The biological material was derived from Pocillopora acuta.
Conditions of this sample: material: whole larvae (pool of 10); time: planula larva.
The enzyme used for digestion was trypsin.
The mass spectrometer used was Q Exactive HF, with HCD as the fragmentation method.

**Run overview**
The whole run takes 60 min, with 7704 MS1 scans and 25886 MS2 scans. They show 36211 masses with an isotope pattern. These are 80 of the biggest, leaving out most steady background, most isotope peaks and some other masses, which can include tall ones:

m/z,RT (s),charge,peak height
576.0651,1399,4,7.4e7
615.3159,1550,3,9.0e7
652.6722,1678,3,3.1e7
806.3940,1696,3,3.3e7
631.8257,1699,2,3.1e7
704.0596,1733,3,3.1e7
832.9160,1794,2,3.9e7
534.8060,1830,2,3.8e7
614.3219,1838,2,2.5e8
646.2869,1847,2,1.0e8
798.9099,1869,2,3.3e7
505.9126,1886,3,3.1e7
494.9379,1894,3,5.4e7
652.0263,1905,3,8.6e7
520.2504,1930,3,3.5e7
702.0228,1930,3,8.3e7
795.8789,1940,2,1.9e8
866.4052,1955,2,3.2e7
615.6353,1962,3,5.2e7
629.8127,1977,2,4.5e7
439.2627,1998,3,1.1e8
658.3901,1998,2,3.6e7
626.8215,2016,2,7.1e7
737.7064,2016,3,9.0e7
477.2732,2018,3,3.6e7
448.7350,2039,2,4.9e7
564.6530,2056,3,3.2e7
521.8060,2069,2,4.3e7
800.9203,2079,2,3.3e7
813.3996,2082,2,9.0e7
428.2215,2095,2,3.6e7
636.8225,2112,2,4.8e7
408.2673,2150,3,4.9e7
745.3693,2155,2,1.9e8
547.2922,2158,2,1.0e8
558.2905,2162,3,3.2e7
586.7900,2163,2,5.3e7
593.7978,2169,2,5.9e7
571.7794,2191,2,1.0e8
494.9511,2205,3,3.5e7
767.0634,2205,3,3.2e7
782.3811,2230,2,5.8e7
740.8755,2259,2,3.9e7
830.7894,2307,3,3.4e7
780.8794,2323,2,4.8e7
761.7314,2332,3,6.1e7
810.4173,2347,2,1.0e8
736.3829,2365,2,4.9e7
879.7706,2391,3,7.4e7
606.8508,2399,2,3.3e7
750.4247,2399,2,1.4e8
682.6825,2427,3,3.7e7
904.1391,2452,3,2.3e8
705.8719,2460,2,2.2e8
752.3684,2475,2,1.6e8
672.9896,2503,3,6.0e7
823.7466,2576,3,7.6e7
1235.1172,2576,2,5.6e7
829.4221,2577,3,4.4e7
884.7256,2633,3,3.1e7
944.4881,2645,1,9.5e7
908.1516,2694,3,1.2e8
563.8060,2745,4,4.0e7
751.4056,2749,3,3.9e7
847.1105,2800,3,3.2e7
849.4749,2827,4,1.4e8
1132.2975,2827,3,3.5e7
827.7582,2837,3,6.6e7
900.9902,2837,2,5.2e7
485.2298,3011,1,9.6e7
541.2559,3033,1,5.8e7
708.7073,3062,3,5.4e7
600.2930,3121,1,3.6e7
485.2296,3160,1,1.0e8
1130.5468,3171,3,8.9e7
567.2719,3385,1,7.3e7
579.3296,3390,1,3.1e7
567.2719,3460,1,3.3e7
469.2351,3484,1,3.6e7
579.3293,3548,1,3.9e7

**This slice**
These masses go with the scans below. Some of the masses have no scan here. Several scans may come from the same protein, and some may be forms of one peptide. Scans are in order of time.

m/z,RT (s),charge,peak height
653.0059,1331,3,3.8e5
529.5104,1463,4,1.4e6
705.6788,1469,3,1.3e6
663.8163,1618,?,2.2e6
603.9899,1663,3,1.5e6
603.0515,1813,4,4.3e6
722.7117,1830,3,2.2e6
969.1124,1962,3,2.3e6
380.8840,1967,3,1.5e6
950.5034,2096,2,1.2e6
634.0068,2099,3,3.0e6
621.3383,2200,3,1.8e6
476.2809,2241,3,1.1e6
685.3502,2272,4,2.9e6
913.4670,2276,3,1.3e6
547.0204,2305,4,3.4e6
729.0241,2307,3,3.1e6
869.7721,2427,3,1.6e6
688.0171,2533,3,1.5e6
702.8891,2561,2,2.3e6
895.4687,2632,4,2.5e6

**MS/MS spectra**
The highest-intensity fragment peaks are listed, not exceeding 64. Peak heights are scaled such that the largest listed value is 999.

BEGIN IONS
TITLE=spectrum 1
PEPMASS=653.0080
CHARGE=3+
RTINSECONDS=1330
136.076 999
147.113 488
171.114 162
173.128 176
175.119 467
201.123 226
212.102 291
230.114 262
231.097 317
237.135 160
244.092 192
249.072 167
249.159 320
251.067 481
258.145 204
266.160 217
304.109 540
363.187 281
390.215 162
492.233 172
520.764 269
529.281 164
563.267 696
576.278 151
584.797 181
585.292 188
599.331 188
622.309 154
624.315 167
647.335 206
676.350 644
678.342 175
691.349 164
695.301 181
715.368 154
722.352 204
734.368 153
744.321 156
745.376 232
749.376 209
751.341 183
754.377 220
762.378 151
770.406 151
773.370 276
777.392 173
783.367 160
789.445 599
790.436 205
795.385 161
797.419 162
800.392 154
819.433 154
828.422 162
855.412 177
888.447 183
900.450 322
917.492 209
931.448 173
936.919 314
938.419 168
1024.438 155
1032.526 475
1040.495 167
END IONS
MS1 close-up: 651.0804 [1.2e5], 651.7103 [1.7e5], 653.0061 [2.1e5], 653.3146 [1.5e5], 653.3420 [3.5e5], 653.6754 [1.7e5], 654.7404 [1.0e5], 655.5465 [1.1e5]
Fragment annotation:
immonium Y: 136.076
y1: 147.113
internal-IG: 171.114
internal-TQ-H2O: 212.102
internal-TQ: 230.114
internal-QD: 244.092
y2-H2O: 258.145
b2: 266.160
y3: 363.187
b7-H2O^2: 390.215
y4: 492.233
b9^2: 520.764
y5: 563.267
b10-NH3^2: 576.278
b10^2: 584.797
b5: 599.331
y11-H2O^2: 622.309
parent-NH3^3: 647.335
y6: 676.350
y7: 789.445
b7: 797.419
y8-NH3: 900.450
y8: 917.492
y9: 1032.526
Best match: HKYIGPTQDQLIAESEK
Confidence: 99%
Protein: FERM domain-containing protein (pdam_00010294, A0A3M6TMN0, Pocillopora damicornis)

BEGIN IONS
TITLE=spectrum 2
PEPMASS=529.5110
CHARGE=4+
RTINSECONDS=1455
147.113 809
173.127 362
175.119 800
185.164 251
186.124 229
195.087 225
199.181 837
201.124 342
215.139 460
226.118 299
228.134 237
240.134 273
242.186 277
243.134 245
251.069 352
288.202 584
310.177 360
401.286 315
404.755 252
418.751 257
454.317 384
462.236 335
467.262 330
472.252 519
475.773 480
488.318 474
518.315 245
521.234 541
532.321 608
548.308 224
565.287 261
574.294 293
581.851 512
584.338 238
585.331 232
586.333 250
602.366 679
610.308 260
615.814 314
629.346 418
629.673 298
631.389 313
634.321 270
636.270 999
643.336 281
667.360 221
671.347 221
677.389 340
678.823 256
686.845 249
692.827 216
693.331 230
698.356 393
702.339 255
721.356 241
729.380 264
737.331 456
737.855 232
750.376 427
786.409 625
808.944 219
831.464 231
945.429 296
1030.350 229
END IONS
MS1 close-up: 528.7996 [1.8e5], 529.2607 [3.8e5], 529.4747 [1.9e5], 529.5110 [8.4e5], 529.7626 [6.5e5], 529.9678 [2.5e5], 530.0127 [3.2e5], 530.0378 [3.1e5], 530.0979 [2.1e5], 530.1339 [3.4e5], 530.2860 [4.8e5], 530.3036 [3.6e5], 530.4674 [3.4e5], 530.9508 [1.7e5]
Fragment annotation:
y1: 175.119
b2: 242.186
y2: 288.202
y3: 401.286
y4: 488.318
y5-NH3: 585.331
y5: 602.366
b11^2: 636.270
Best match: LKETEDEHSSDLENSLIR
Confidence: 90%
Protein: Rootletin-like coiled-coil domain-containing protein (pdam_00009995, A0A3M6V0K0, Pocillopora damicornis)

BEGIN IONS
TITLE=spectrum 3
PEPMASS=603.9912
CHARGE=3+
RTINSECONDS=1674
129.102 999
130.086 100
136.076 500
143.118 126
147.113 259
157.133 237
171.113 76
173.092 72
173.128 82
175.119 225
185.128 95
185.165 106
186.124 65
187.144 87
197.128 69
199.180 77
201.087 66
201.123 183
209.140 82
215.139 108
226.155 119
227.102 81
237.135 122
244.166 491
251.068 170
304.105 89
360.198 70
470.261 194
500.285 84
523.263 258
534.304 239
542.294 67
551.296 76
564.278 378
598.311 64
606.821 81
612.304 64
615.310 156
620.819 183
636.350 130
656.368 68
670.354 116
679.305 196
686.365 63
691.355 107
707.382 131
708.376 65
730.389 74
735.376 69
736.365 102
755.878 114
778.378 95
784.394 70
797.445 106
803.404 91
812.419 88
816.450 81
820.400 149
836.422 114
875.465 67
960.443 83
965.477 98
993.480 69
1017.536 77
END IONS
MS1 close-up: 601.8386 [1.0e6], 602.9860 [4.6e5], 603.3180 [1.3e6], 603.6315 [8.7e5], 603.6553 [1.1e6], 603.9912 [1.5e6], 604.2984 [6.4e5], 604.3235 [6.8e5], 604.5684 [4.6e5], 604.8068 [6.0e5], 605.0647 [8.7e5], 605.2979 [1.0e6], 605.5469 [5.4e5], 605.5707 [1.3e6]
Fragment annotation:
y1-H2O: 129.102
y1-NH3: 130.086
immonium Y: 136.076
y1: 147.113
b2: 186.124
y2-H2O: 226.155
y2: 244.166
y4: 470.261
b5: 542.294
b10^2: 564.278
b11-NH3^2: 612.304
b11^2: 620.819
b12^2: 670.354
y13^2: 755.878
y7: 797.445
y14^2: 812.419
b8: 875.465
Best match: KGLNEIYGHDLVPEPK selected as M+1
Confidence: 99%
Protein: Cytochrome c oxidase subunit 5A, mitochondrial (pdam_00009056, A0A3M6T968, Pocillopora damicornis)

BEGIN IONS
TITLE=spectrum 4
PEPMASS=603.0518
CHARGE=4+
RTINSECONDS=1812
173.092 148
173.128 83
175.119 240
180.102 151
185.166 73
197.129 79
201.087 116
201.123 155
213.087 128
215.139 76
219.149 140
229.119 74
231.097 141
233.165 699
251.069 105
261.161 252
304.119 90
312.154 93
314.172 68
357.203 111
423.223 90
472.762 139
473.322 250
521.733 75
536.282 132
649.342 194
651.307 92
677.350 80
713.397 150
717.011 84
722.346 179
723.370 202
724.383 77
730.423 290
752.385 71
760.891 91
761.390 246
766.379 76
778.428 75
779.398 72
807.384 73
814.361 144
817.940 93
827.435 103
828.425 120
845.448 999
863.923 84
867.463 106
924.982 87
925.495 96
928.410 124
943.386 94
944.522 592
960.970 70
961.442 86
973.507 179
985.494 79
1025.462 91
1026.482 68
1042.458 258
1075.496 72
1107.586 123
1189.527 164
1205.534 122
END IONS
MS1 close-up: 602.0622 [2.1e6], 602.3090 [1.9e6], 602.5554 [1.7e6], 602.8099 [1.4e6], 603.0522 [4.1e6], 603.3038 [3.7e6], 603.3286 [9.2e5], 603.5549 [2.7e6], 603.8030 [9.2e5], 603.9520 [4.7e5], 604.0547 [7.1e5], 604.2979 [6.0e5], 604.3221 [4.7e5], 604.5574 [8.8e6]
Fragment annotation:
y1: 175.119
internal-VE-CO: 201.123
internal-VE: 229.119
a2: 233.165
b2: 261.161
y6-NH3^2: 357.203
y7^2: 423.223
y8^2: 472.762
y4: 473.322
y6-NH3: 713.397
y18^3: 717.011
y6: 730.423
b7-H2O: 778.428
y13^2: 807.384
y7-H2O: 827.435
y7-NH3: 828.425
y7: 845.448
y14^2: 863.923
y8: 944.522
y16^2: 960.970
y9: 1107.586
Best match: LFVEGHIDYNNYVDQEGIKR
Confidence: 99%
Protein: Single-stranded DNA-binding protein, mitochondrial (PMEA_00034812, A0AAU9WBY1, Pocillopora meandrina)

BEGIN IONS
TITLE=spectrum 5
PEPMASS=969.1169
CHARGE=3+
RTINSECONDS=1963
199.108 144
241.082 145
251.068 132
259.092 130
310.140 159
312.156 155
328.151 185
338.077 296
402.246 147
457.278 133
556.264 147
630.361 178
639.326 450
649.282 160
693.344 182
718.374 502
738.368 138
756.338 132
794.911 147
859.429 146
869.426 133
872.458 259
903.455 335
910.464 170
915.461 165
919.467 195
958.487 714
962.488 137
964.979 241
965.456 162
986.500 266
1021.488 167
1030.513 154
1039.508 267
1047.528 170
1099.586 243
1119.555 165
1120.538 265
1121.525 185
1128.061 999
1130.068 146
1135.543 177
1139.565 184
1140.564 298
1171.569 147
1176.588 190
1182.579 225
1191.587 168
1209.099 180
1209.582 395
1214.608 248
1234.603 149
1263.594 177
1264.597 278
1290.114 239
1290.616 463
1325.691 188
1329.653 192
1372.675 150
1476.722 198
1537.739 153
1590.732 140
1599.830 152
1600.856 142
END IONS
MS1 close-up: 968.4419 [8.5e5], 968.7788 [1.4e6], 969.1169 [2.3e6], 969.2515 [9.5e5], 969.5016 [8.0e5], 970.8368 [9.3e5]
Fragment annotation: no ion series assigned
Best match: unknown

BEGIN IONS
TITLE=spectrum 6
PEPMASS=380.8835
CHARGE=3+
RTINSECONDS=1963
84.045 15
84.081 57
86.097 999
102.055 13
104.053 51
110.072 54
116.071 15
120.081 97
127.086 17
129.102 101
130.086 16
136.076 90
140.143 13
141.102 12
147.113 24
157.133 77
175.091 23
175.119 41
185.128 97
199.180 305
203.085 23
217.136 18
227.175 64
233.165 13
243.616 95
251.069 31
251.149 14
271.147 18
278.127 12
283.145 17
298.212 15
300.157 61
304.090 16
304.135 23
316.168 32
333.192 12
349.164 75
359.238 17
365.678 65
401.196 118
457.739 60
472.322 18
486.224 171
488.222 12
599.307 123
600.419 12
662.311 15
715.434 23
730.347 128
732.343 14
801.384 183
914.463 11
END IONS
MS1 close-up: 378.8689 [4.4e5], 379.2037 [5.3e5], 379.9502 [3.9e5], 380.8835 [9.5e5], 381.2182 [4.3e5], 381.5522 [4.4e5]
Fragment annotation:
immonium L/I: 86.097
immonium M: 104.053
immonium H: 110.072
internal-IA-CO: 157.133
internal-AM-CO: 175.091
y1: 175.119
internal-IA: 185.128
a2: 199.180
internal-AM: 203.085
b2: 227.175
y4^2: 243.616
internal-LH: 251.149
y2: 278.127
internal-IIA: 298.212
y5^2: 300.157
internal-IAM: 316.168
y3: 349.164
y6^2: 365.678
y7^2: 401.196
y8^2: 457.739
y4: 486.224
y5: 599.307
y6: 730.347
y7: 801.384
y8: 914.463
Best match: IIIAMLHACR
Confidence: 90%
Protein: Cytochrome c oxidase subunit 5A, mitochondrial (pdam_00009056, A0A3M6T968, Pocillopora damicornis)

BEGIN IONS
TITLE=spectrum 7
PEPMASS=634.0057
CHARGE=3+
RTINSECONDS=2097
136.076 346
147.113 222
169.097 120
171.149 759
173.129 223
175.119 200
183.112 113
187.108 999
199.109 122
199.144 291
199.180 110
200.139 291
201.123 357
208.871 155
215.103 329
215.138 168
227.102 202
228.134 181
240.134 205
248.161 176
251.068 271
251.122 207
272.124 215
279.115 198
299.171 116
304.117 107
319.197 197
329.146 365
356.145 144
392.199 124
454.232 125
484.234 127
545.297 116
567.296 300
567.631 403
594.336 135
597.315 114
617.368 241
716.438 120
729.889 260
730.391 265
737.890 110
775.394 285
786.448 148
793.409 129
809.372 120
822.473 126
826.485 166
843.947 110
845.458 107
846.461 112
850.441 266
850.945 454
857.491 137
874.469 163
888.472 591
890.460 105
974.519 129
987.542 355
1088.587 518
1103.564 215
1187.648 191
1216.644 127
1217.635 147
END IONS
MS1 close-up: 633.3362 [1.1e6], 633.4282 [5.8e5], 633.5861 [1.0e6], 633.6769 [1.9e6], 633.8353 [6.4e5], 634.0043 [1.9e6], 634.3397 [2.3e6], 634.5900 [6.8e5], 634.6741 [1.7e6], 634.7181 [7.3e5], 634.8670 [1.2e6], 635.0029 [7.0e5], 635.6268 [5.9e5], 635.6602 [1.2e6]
Fragment annotation:
y1: 147.113
a2: 187.108
b2: 215.103
internal-GDV: 272.124
b3: 329.146
y11^2: 594.336
y14^2: 729.889
y14^2 isotope: 730.391
y8: 888.472
y9: 987.542
y10: 1088.587
y11: 1187.648
Best match: DVNLGDVVTVGQCRPLSK
Confidence: 90%
Protein: Small ribosomal subunit protein uS17 (pdam_00015892, A0A3M6UVM8, Pocillopora damicornis)

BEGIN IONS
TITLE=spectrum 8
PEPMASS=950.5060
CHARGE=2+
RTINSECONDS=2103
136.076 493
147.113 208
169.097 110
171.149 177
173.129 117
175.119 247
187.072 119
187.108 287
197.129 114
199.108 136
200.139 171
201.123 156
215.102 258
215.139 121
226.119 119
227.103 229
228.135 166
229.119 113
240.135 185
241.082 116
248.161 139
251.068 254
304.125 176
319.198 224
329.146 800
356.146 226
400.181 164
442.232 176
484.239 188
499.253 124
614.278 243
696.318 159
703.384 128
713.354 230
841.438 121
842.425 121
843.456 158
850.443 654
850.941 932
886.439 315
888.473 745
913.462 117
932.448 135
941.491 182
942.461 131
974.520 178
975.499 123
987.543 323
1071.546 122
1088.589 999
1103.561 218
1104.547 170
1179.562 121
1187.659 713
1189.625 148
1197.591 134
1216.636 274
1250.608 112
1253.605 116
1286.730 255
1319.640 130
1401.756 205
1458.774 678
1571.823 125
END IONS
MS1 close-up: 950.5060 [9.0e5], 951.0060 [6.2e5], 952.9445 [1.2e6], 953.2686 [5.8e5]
The same neutral mass as scan 7, in a different charge state and at about the same time. The peaks in common include that scan's b2, b3, y1, y8, y9, y10 and y11.
Fragment annotation:
y1: 147.113
internal-VT-CO: 173.129
a2: 187.108
internal-NL-CO: 200.139
internal-VT: 201.123
b2: 215.102
internal-NL: 228.135
b3: 329.146
internal-NLGD: 400.181
b4: 442.232
b5: 499.253
b6: 614.278
b7-NH3: 696.318
y6: 703.384
b7: 713.354
y16^2: 843.456
y8: 888.473
b9: 913.462
parent-H2O^2: 941.491
y9: 987.543
y10: 1088.589
y11: 1187.659
y12: 1286.730
y13: 1401.756
y14: 1458.774
Best match: DVNLGDVVTVGQCRPLSK
Confidence: 90%
Protein: Small ribosomal subunit protein uS17 (pdam_00015892, A0A3M6UVM8, Pocillopora damicornis)

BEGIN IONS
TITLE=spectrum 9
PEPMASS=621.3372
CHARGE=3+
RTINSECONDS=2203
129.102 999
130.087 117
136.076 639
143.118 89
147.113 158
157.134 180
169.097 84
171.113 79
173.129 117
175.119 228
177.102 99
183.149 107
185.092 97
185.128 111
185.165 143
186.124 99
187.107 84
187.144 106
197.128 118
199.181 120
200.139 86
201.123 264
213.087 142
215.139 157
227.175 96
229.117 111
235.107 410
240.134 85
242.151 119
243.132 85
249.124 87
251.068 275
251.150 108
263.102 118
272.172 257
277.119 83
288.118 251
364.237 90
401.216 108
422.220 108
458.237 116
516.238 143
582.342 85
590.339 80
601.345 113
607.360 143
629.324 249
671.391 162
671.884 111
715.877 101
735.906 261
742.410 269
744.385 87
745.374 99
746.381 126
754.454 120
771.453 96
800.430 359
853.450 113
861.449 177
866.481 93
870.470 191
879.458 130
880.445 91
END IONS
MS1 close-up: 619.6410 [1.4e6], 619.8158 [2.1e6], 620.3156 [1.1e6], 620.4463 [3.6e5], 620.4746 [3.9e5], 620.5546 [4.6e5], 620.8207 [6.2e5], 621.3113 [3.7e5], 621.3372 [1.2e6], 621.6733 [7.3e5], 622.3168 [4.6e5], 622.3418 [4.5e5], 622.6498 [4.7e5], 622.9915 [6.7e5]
Fragment annotation:
y1: 175.119
b2: 251.150
y2: 272.172
b3: 364.237
y3: 401.216
y4: 516.238
b5: 590.339
y5: 629.324
y6: 742.410
y7-NH3: 853.450
b8-H2O: 861.449
y7: 870.470
b8: 879.458
Best match: HLLPETTSLQLLDEPR
Confidence: 99%
Protein: Uncharacterized protein (pdam_00002946, A0A3M6U8U5, Pocillopora damicornis)

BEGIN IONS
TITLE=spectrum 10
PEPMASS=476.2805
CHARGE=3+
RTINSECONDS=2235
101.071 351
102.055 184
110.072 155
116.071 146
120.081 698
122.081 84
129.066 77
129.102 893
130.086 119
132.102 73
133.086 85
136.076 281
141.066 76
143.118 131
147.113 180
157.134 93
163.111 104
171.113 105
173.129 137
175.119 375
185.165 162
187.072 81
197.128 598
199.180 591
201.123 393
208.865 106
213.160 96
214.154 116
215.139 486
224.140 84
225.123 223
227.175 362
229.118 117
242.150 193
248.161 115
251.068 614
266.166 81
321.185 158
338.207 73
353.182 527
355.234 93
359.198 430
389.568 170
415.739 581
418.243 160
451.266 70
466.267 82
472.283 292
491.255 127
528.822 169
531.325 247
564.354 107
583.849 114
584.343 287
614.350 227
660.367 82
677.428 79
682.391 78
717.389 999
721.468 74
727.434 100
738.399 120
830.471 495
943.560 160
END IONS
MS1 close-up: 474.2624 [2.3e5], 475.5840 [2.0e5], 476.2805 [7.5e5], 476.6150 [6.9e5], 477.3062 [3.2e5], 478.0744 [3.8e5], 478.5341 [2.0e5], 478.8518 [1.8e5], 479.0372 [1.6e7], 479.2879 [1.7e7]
Fragment annotation:
immonium Q: 101.071
a1: 102.055
internal-IG-CO: 143.118
internal-IG: 171.113
y1: 175.119
internal-GE: 187.072
internal-LL-CO: 199.180
internal-LQ-CO: 214.154
a2: 215.139
b2-H2O: 225.123
internal-LL: 227.175
internal-LQ: 242.150
y4^2: 266.166
b3-H2O: 353.182
internal-LQL: 355.234
y6^2: 359.198
y7^2: 415.739
y3: 418.243
b4-H2O: 466.267
y8^2: 472.283
y9^2: 528.822
y4: 531.325
y10-H2O^2: 583.849
y10-NH3^2: 584.343
y5: 660.367
y6: 717.389
y7: 830.471
y8: 943.560
Best match: ELQLLIGELKDR
Confidence: 99%
Protein: Coiled-coil domain-containing protein 62 (pdam_00009612, A0A3M6U045, Pocillopora damicornis)

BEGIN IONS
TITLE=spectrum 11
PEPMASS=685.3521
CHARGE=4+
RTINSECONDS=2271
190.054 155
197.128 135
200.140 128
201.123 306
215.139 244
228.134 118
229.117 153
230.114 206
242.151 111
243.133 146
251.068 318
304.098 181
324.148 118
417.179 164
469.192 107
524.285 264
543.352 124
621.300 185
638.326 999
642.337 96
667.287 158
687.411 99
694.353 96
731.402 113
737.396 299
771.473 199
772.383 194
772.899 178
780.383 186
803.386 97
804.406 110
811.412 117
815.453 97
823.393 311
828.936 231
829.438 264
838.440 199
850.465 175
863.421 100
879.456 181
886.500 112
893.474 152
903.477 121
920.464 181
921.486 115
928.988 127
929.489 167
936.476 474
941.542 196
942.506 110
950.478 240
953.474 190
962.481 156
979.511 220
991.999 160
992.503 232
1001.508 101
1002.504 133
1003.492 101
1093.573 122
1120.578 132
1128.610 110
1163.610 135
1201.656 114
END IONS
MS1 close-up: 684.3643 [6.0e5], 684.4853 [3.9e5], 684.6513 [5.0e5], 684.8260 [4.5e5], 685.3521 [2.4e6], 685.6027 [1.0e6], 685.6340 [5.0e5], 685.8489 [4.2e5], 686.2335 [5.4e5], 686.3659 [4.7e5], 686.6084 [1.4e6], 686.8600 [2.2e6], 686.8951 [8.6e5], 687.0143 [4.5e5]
Fragment annotation:
internal-IT-H2O: 197.128
internal-NI-CO: 200.140
internal-TV: 201.123
internal-IT: 215.139
internal-NI: 228.134
b2: 230.114
internal-LQ: 242.151
internal-WH: 324.148
y4: 524.285
y5-NH3: 621.300
y5: 638.326
b10^2: 642.337
b5: 667.287
y6: 737.396
b6: 780.383
b13^2: 828.936
b13^2 isotope: 829.438
y7: 838.440
b7-H2O: 863.421
y14^2: 879.456
y15-NH3^2: 920.464
y15^2: 928.988
y15^2 isotope: 929.489
b15^2: 950.478
y8: 953.474
b8-H2O: 962.481
y16^2: 979.511
b16-H2O^2: 991.999
b16-H2O^2 isotope: 992.503
Best match: TQWHNITVFRPYLQDTVNSYVR selected as M+1
Confidence: 99%
Protein: Single-stranded DNA-binding protein, mitochondrial (PMEA_00034812, A0AAU9WBY1, Pocillopora meandrina)

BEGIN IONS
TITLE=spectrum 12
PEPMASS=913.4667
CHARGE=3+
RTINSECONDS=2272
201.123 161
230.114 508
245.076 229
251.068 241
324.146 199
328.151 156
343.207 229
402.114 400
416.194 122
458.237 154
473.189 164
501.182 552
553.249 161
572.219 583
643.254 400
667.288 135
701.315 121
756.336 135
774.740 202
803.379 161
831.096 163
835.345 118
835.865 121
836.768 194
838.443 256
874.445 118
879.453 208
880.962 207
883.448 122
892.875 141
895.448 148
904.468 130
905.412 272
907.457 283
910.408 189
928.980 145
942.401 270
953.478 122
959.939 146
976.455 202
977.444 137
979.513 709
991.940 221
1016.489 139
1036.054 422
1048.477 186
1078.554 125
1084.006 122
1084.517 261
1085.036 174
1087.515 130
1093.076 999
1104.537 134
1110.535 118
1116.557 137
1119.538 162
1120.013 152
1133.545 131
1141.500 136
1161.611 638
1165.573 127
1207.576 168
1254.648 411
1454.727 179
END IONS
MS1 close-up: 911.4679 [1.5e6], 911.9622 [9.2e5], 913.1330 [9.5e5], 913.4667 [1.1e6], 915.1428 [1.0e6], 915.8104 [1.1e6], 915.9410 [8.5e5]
Fragment annotation:
b2: 230.114
b3: 416.194
b4: 553.249
b5: 667.288
y19^3: 774.740
y20^3: 836.768
y7: 838.443
y14^2: 879.453
parent-NH3^3: 907.457
y15^2: 928.980
y8: 953.478
y16^2: 979.513
y17^2: 1036.054
y18^2: 1093.076
b9-NH3: 1110.535
y19^2: 1161.611
y20^2: 1254.648
y12: 1454.727
Best match: TQWHNITVFRPYLQDTVNSYVR selected as M+1
Confidence: 90%
Protein: Single-stranded DNA-binding protein, mitochondrial (PMEA_00034812, A0AAU9WBY1, Pocillopora meandrina)

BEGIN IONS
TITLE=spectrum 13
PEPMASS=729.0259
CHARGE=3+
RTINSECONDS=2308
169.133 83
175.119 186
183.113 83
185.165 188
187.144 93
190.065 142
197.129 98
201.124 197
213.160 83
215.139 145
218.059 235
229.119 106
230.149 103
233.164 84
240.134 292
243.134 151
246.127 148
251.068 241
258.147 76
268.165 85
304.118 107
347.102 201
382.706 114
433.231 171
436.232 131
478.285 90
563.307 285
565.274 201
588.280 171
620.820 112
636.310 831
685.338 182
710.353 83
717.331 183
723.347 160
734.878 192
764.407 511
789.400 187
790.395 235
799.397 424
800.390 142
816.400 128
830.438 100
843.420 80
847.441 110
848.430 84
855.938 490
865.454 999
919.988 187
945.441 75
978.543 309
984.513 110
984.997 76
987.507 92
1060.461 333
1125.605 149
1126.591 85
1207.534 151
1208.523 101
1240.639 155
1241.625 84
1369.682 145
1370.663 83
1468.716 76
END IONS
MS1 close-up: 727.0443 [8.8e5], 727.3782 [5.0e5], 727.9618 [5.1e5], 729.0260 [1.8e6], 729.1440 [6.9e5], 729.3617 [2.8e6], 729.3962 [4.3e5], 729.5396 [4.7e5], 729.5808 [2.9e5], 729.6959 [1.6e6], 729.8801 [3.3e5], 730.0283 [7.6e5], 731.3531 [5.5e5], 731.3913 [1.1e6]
Fragment annotation:
y1: 175.119
internal-LT-CO: 187.144
a2: 190.065
internal-LT-H2O: 197.129
internal-EV-CO: 201.124
internal-LT: 215.139
b2: 218.059
internal-EV: 229.119
internal-TK: 230.149
internal-EK-H2O: 240.134
internal-IE: 243.134
internal-EK: 258.147
b3: 347.102
y6^2: 382.706
y7^2: 433.231
y3: 436.232
y9^2: 563.307
y4: 565.274
b5: 588.280
y10^2: 620.820
y5: 636.310
y11^2: 685.338
b6: 717.331
parent-NH3^3: 723.347
y12^2: 734.878
y6: 764.407
y13-H2O^2: 790.395
y13^2: 799.397
b7: 816.400
y7-H2O: 847.441
y7-NH3: 848.430
y14^2: 855.938
y7: 865.454
y15^2: 919.988
b8: 945.441
y8: 978.543
y16^2: 984.513
b9: 1060.461
y9: 1125.605
b10: 1207.534
y10: 1240.639
y11: 1369.682
Best match: NCEKIEVEDFLTKAENFR
Confidence: 90%
Protein: Uncharacterized protein (pdam_00002946, A0A3M6U8U5, Pocillopora damicornis)

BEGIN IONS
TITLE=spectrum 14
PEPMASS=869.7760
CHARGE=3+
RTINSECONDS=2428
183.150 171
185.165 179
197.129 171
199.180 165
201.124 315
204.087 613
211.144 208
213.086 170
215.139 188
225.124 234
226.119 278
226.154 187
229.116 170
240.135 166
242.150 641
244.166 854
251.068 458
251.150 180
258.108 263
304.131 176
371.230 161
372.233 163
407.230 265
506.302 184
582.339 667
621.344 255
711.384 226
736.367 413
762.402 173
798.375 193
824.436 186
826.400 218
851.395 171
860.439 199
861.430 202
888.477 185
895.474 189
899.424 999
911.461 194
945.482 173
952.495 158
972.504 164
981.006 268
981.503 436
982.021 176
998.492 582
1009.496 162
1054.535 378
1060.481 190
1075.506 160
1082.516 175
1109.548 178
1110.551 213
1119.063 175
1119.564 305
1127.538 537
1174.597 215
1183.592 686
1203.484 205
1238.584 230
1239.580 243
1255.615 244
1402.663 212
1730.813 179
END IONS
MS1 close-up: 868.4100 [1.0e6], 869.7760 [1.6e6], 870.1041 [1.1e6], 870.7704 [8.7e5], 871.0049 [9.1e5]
Fragment annotation:
b2-NH3: 225.124
y2-H2O: 226.154
b2: 242.150
y2: 244.166
internal-VLSA: 371.230
y3: 407.230
y17^2: 952.495
y18-NH3^2: 972.504
y18^2: 981.006
y18^2 isotope: 981.503
y19^2: 1054.535
y20-NH3^2: 1110.551
y20^2: 1119.063
y20^2 isotope: 1119.564
y21^2: 1183.592
b12: 1402.663
Best match: LQEEFGENAIRDEDVLSAALYPK
Confidence: 90%
Protein: Pyruvate carboxylase (pdam_00006528, A0A3M6THW2, Pocillopora damicornis)

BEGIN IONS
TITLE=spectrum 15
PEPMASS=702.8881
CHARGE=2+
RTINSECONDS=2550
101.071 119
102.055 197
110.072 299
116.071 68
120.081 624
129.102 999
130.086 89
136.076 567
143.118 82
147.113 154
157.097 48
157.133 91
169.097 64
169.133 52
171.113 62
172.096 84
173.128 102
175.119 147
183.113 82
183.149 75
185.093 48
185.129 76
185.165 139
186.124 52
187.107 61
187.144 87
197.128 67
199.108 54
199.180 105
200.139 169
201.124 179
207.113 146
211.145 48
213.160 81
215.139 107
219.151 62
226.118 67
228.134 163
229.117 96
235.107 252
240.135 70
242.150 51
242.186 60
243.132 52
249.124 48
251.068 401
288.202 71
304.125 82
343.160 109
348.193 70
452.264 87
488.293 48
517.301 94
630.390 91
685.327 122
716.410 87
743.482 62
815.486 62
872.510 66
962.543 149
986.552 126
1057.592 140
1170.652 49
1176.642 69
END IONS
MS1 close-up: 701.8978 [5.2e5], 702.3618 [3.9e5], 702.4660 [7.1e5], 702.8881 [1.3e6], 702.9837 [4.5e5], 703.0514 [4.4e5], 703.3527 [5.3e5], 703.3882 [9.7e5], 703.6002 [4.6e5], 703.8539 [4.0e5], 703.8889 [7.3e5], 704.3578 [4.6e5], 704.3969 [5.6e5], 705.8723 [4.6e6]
Fragment annotation:
immonium E: 102.055
y1-H2O: 129.102
y1-NH3: 130.086
immonium Y: 136.076
y1: 147.113
a2: 207.113
b2: 235.107
b3: 348.193
y5: 517.301
y6: 630.390
y8: 872.510
y9: 986.552
y10: 1057.592
Best match: YALANELLGDVVK
Confidence: 99%
Protein: Pyruvate carboxylase (pdam_00006528, A0A3M6THW2, Pocillopora damicornis)

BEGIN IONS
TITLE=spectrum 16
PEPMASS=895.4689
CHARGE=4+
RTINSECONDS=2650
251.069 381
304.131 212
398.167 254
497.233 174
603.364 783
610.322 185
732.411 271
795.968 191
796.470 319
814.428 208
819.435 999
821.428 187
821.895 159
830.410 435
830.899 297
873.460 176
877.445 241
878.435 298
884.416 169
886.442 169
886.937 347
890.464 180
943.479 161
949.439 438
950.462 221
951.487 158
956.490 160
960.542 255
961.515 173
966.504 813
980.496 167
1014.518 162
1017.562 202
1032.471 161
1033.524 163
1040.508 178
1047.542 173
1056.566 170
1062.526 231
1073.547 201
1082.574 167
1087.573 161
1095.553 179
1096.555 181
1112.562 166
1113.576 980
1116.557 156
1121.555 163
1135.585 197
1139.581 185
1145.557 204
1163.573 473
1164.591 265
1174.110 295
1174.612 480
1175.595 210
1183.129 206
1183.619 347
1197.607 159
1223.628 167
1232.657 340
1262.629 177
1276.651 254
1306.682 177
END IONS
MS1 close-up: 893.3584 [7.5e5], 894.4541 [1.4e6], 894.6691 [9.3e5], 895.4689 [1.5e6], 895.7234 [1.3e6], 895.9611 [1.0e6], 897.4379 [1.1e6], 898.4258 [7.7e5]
Fragment annotation:
y5: 603.364
y6: 732.411
b14^2: 795.968
b7: 796.470
y7: 819.435
parent-H2O^4: 890.464
y16^2: 950.462
b17^2: 960.542
y8: 966.504
b18^2: 1017.562
b9: 1056.566
b28^3: 1073.547
y9-H2O: 1095.553
y9-NH3: 1096.555
y9: 1113.576
b21-H2O^2: 1174.110
b21-NH3^2: 1174.612
b21^2: 1183.129
b22-H2O^2: 1223.628
b22^2: 1232.657
Best match: KKAPEIEPYKPPVISLENEDSVFFSEPFAIR selected as M+2
Confidence: 50%
Other candidates: KKAPEIEPYKPPVISLEN(deam)EDSVFFSEPFAIR selected as M+1 (40%)
Protein: Calnexin (pdam_00007231, A0A3M6US49, Pocillopora damicornis)

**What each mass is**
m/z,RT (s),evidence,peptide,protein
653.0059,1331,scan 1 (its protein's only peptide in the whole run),HKYIGPTQDQLIAESEK,FERM domain-containing protein (A0A3M6TMN0) (rests on one peptide)
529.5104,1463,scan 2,LKETEDEHSSDLENSLIR,Rootletin-like coiled-coil domain-containing protein (A0A3M6V0K0)
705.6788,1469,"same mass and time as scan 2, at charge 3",LKETEDEHSSDLENSLIR,Rootletin-like coiled-coil domain-containing protein (A0A3M6V0K0)
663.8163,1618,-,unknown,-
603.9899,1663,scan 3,KGLNEIYGHDLVPEPK selected as M+1,"Cytochrome c oxidase subunit 5A, mitochondrial (A0A3M6T968)"
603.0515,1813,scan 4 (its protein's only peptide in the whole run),LFVEGHIDYNNYVDQEGIKR,"Single-stranded DNA-binding protein, mitochondrial (A0AAU9WBY1) (rests on one peptide)"
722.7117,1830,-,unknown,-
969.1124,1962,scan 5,unknown,-
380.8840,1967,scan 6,IIIAMLHACR,"Cytochrome c oxidase subunit 5A, mitochondrial (A0A3M6T968)"
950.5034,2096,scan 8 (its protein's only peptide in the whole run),DVNLGDVVTVGQCRPLSK,Small ribosomal subunit protein uS17 (A0A3M6UVM8) (rests on one peptide)
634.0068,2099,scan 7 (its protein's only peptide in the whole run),DVNLGDVVTVGQCRPLSK,Small ribosomal subunit protein uS17 (A0A3M6UVM8) (rests on one peptide)
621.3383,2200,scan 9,HLLPETTSLQLLDEPR,Uncharacterized protein (A0A3M6U8U5)
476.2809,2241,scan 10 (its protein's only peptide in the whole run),ELQLLIGELKDR,Coiled-coil domain-containing protein 62 (A0A3M6U045) (rests on one peptide)
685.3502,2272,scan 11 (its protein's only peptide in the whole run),TQWHNITVFRPYLQDTVNSYVR selected as M+1,"Single-stranded DNA-binding protein, mitochondrial (A0AAU9WBY1) (rests on one peptide)"
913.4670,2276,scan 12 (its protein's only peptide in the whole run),TQWHNITVFRPYLQDTVNSYVR selected as M+1,"Single-stranded DNA-binding protein, mitochondrial (A0AAU9WBY1) (rests on one peptide)"
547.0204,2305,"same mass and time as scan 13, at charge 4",NCEKIEVEDFLTKAENFR,Uncharacterized protein (A0A3M6U8U5)
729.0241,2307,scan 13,NCEKIEVEDFLTKAENFR,Uncharacterized protein (A0A3M6U8U5)
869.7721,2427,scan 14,LQEEFGENAIRDEDVLSAALYPK,Pyruvate carboxylase (A0A3M6THW2)
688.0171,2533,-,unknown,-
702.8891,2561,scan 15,YALANELLGDVVK,Pyruvate carboxylase (A0A3M6THW2)
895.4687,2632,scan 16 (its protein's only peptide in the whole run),KKAPEIEPYKPPVISLENEDSVFFSEPFAIR selected as M+2 (uncertain),Calnexin (A0A3M6US49) (rests on one peptide)

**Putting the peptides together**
- Scans 3 and 6: 2 peptides of Cytochrome c oxidase subunit 5A, mitochondrial (pdam_00009056, A0A3M6T968, Pocillopora damicornis). These scans cover residues 52-77 of its 129 residues.
- Scans 4, 11 and 12: 2 peptides of Single-stranded DNA-binding protein, mitochondrial (PMEA_00034812, A0AAU9WBY1, Pocillopora meandrina). These scans cover residues 80-101 and 106-125 of its 154 residues.
- Scans 9 and 13: 2 peptides of Uncharacterized protein (pdam_00002946, A0A3M6U8U5, Pocillopora damicornis). These scans cover residues 38-53 and 73-90 of its 177 residues.
- Scans 14 and 15: 2 peptides of Pyruvate carboxylase (pdam_00006528, A0A3M6THW2, Pocillopora damicornis). These scans cover residues 887-899 and 987-1009 of its 1173 residues.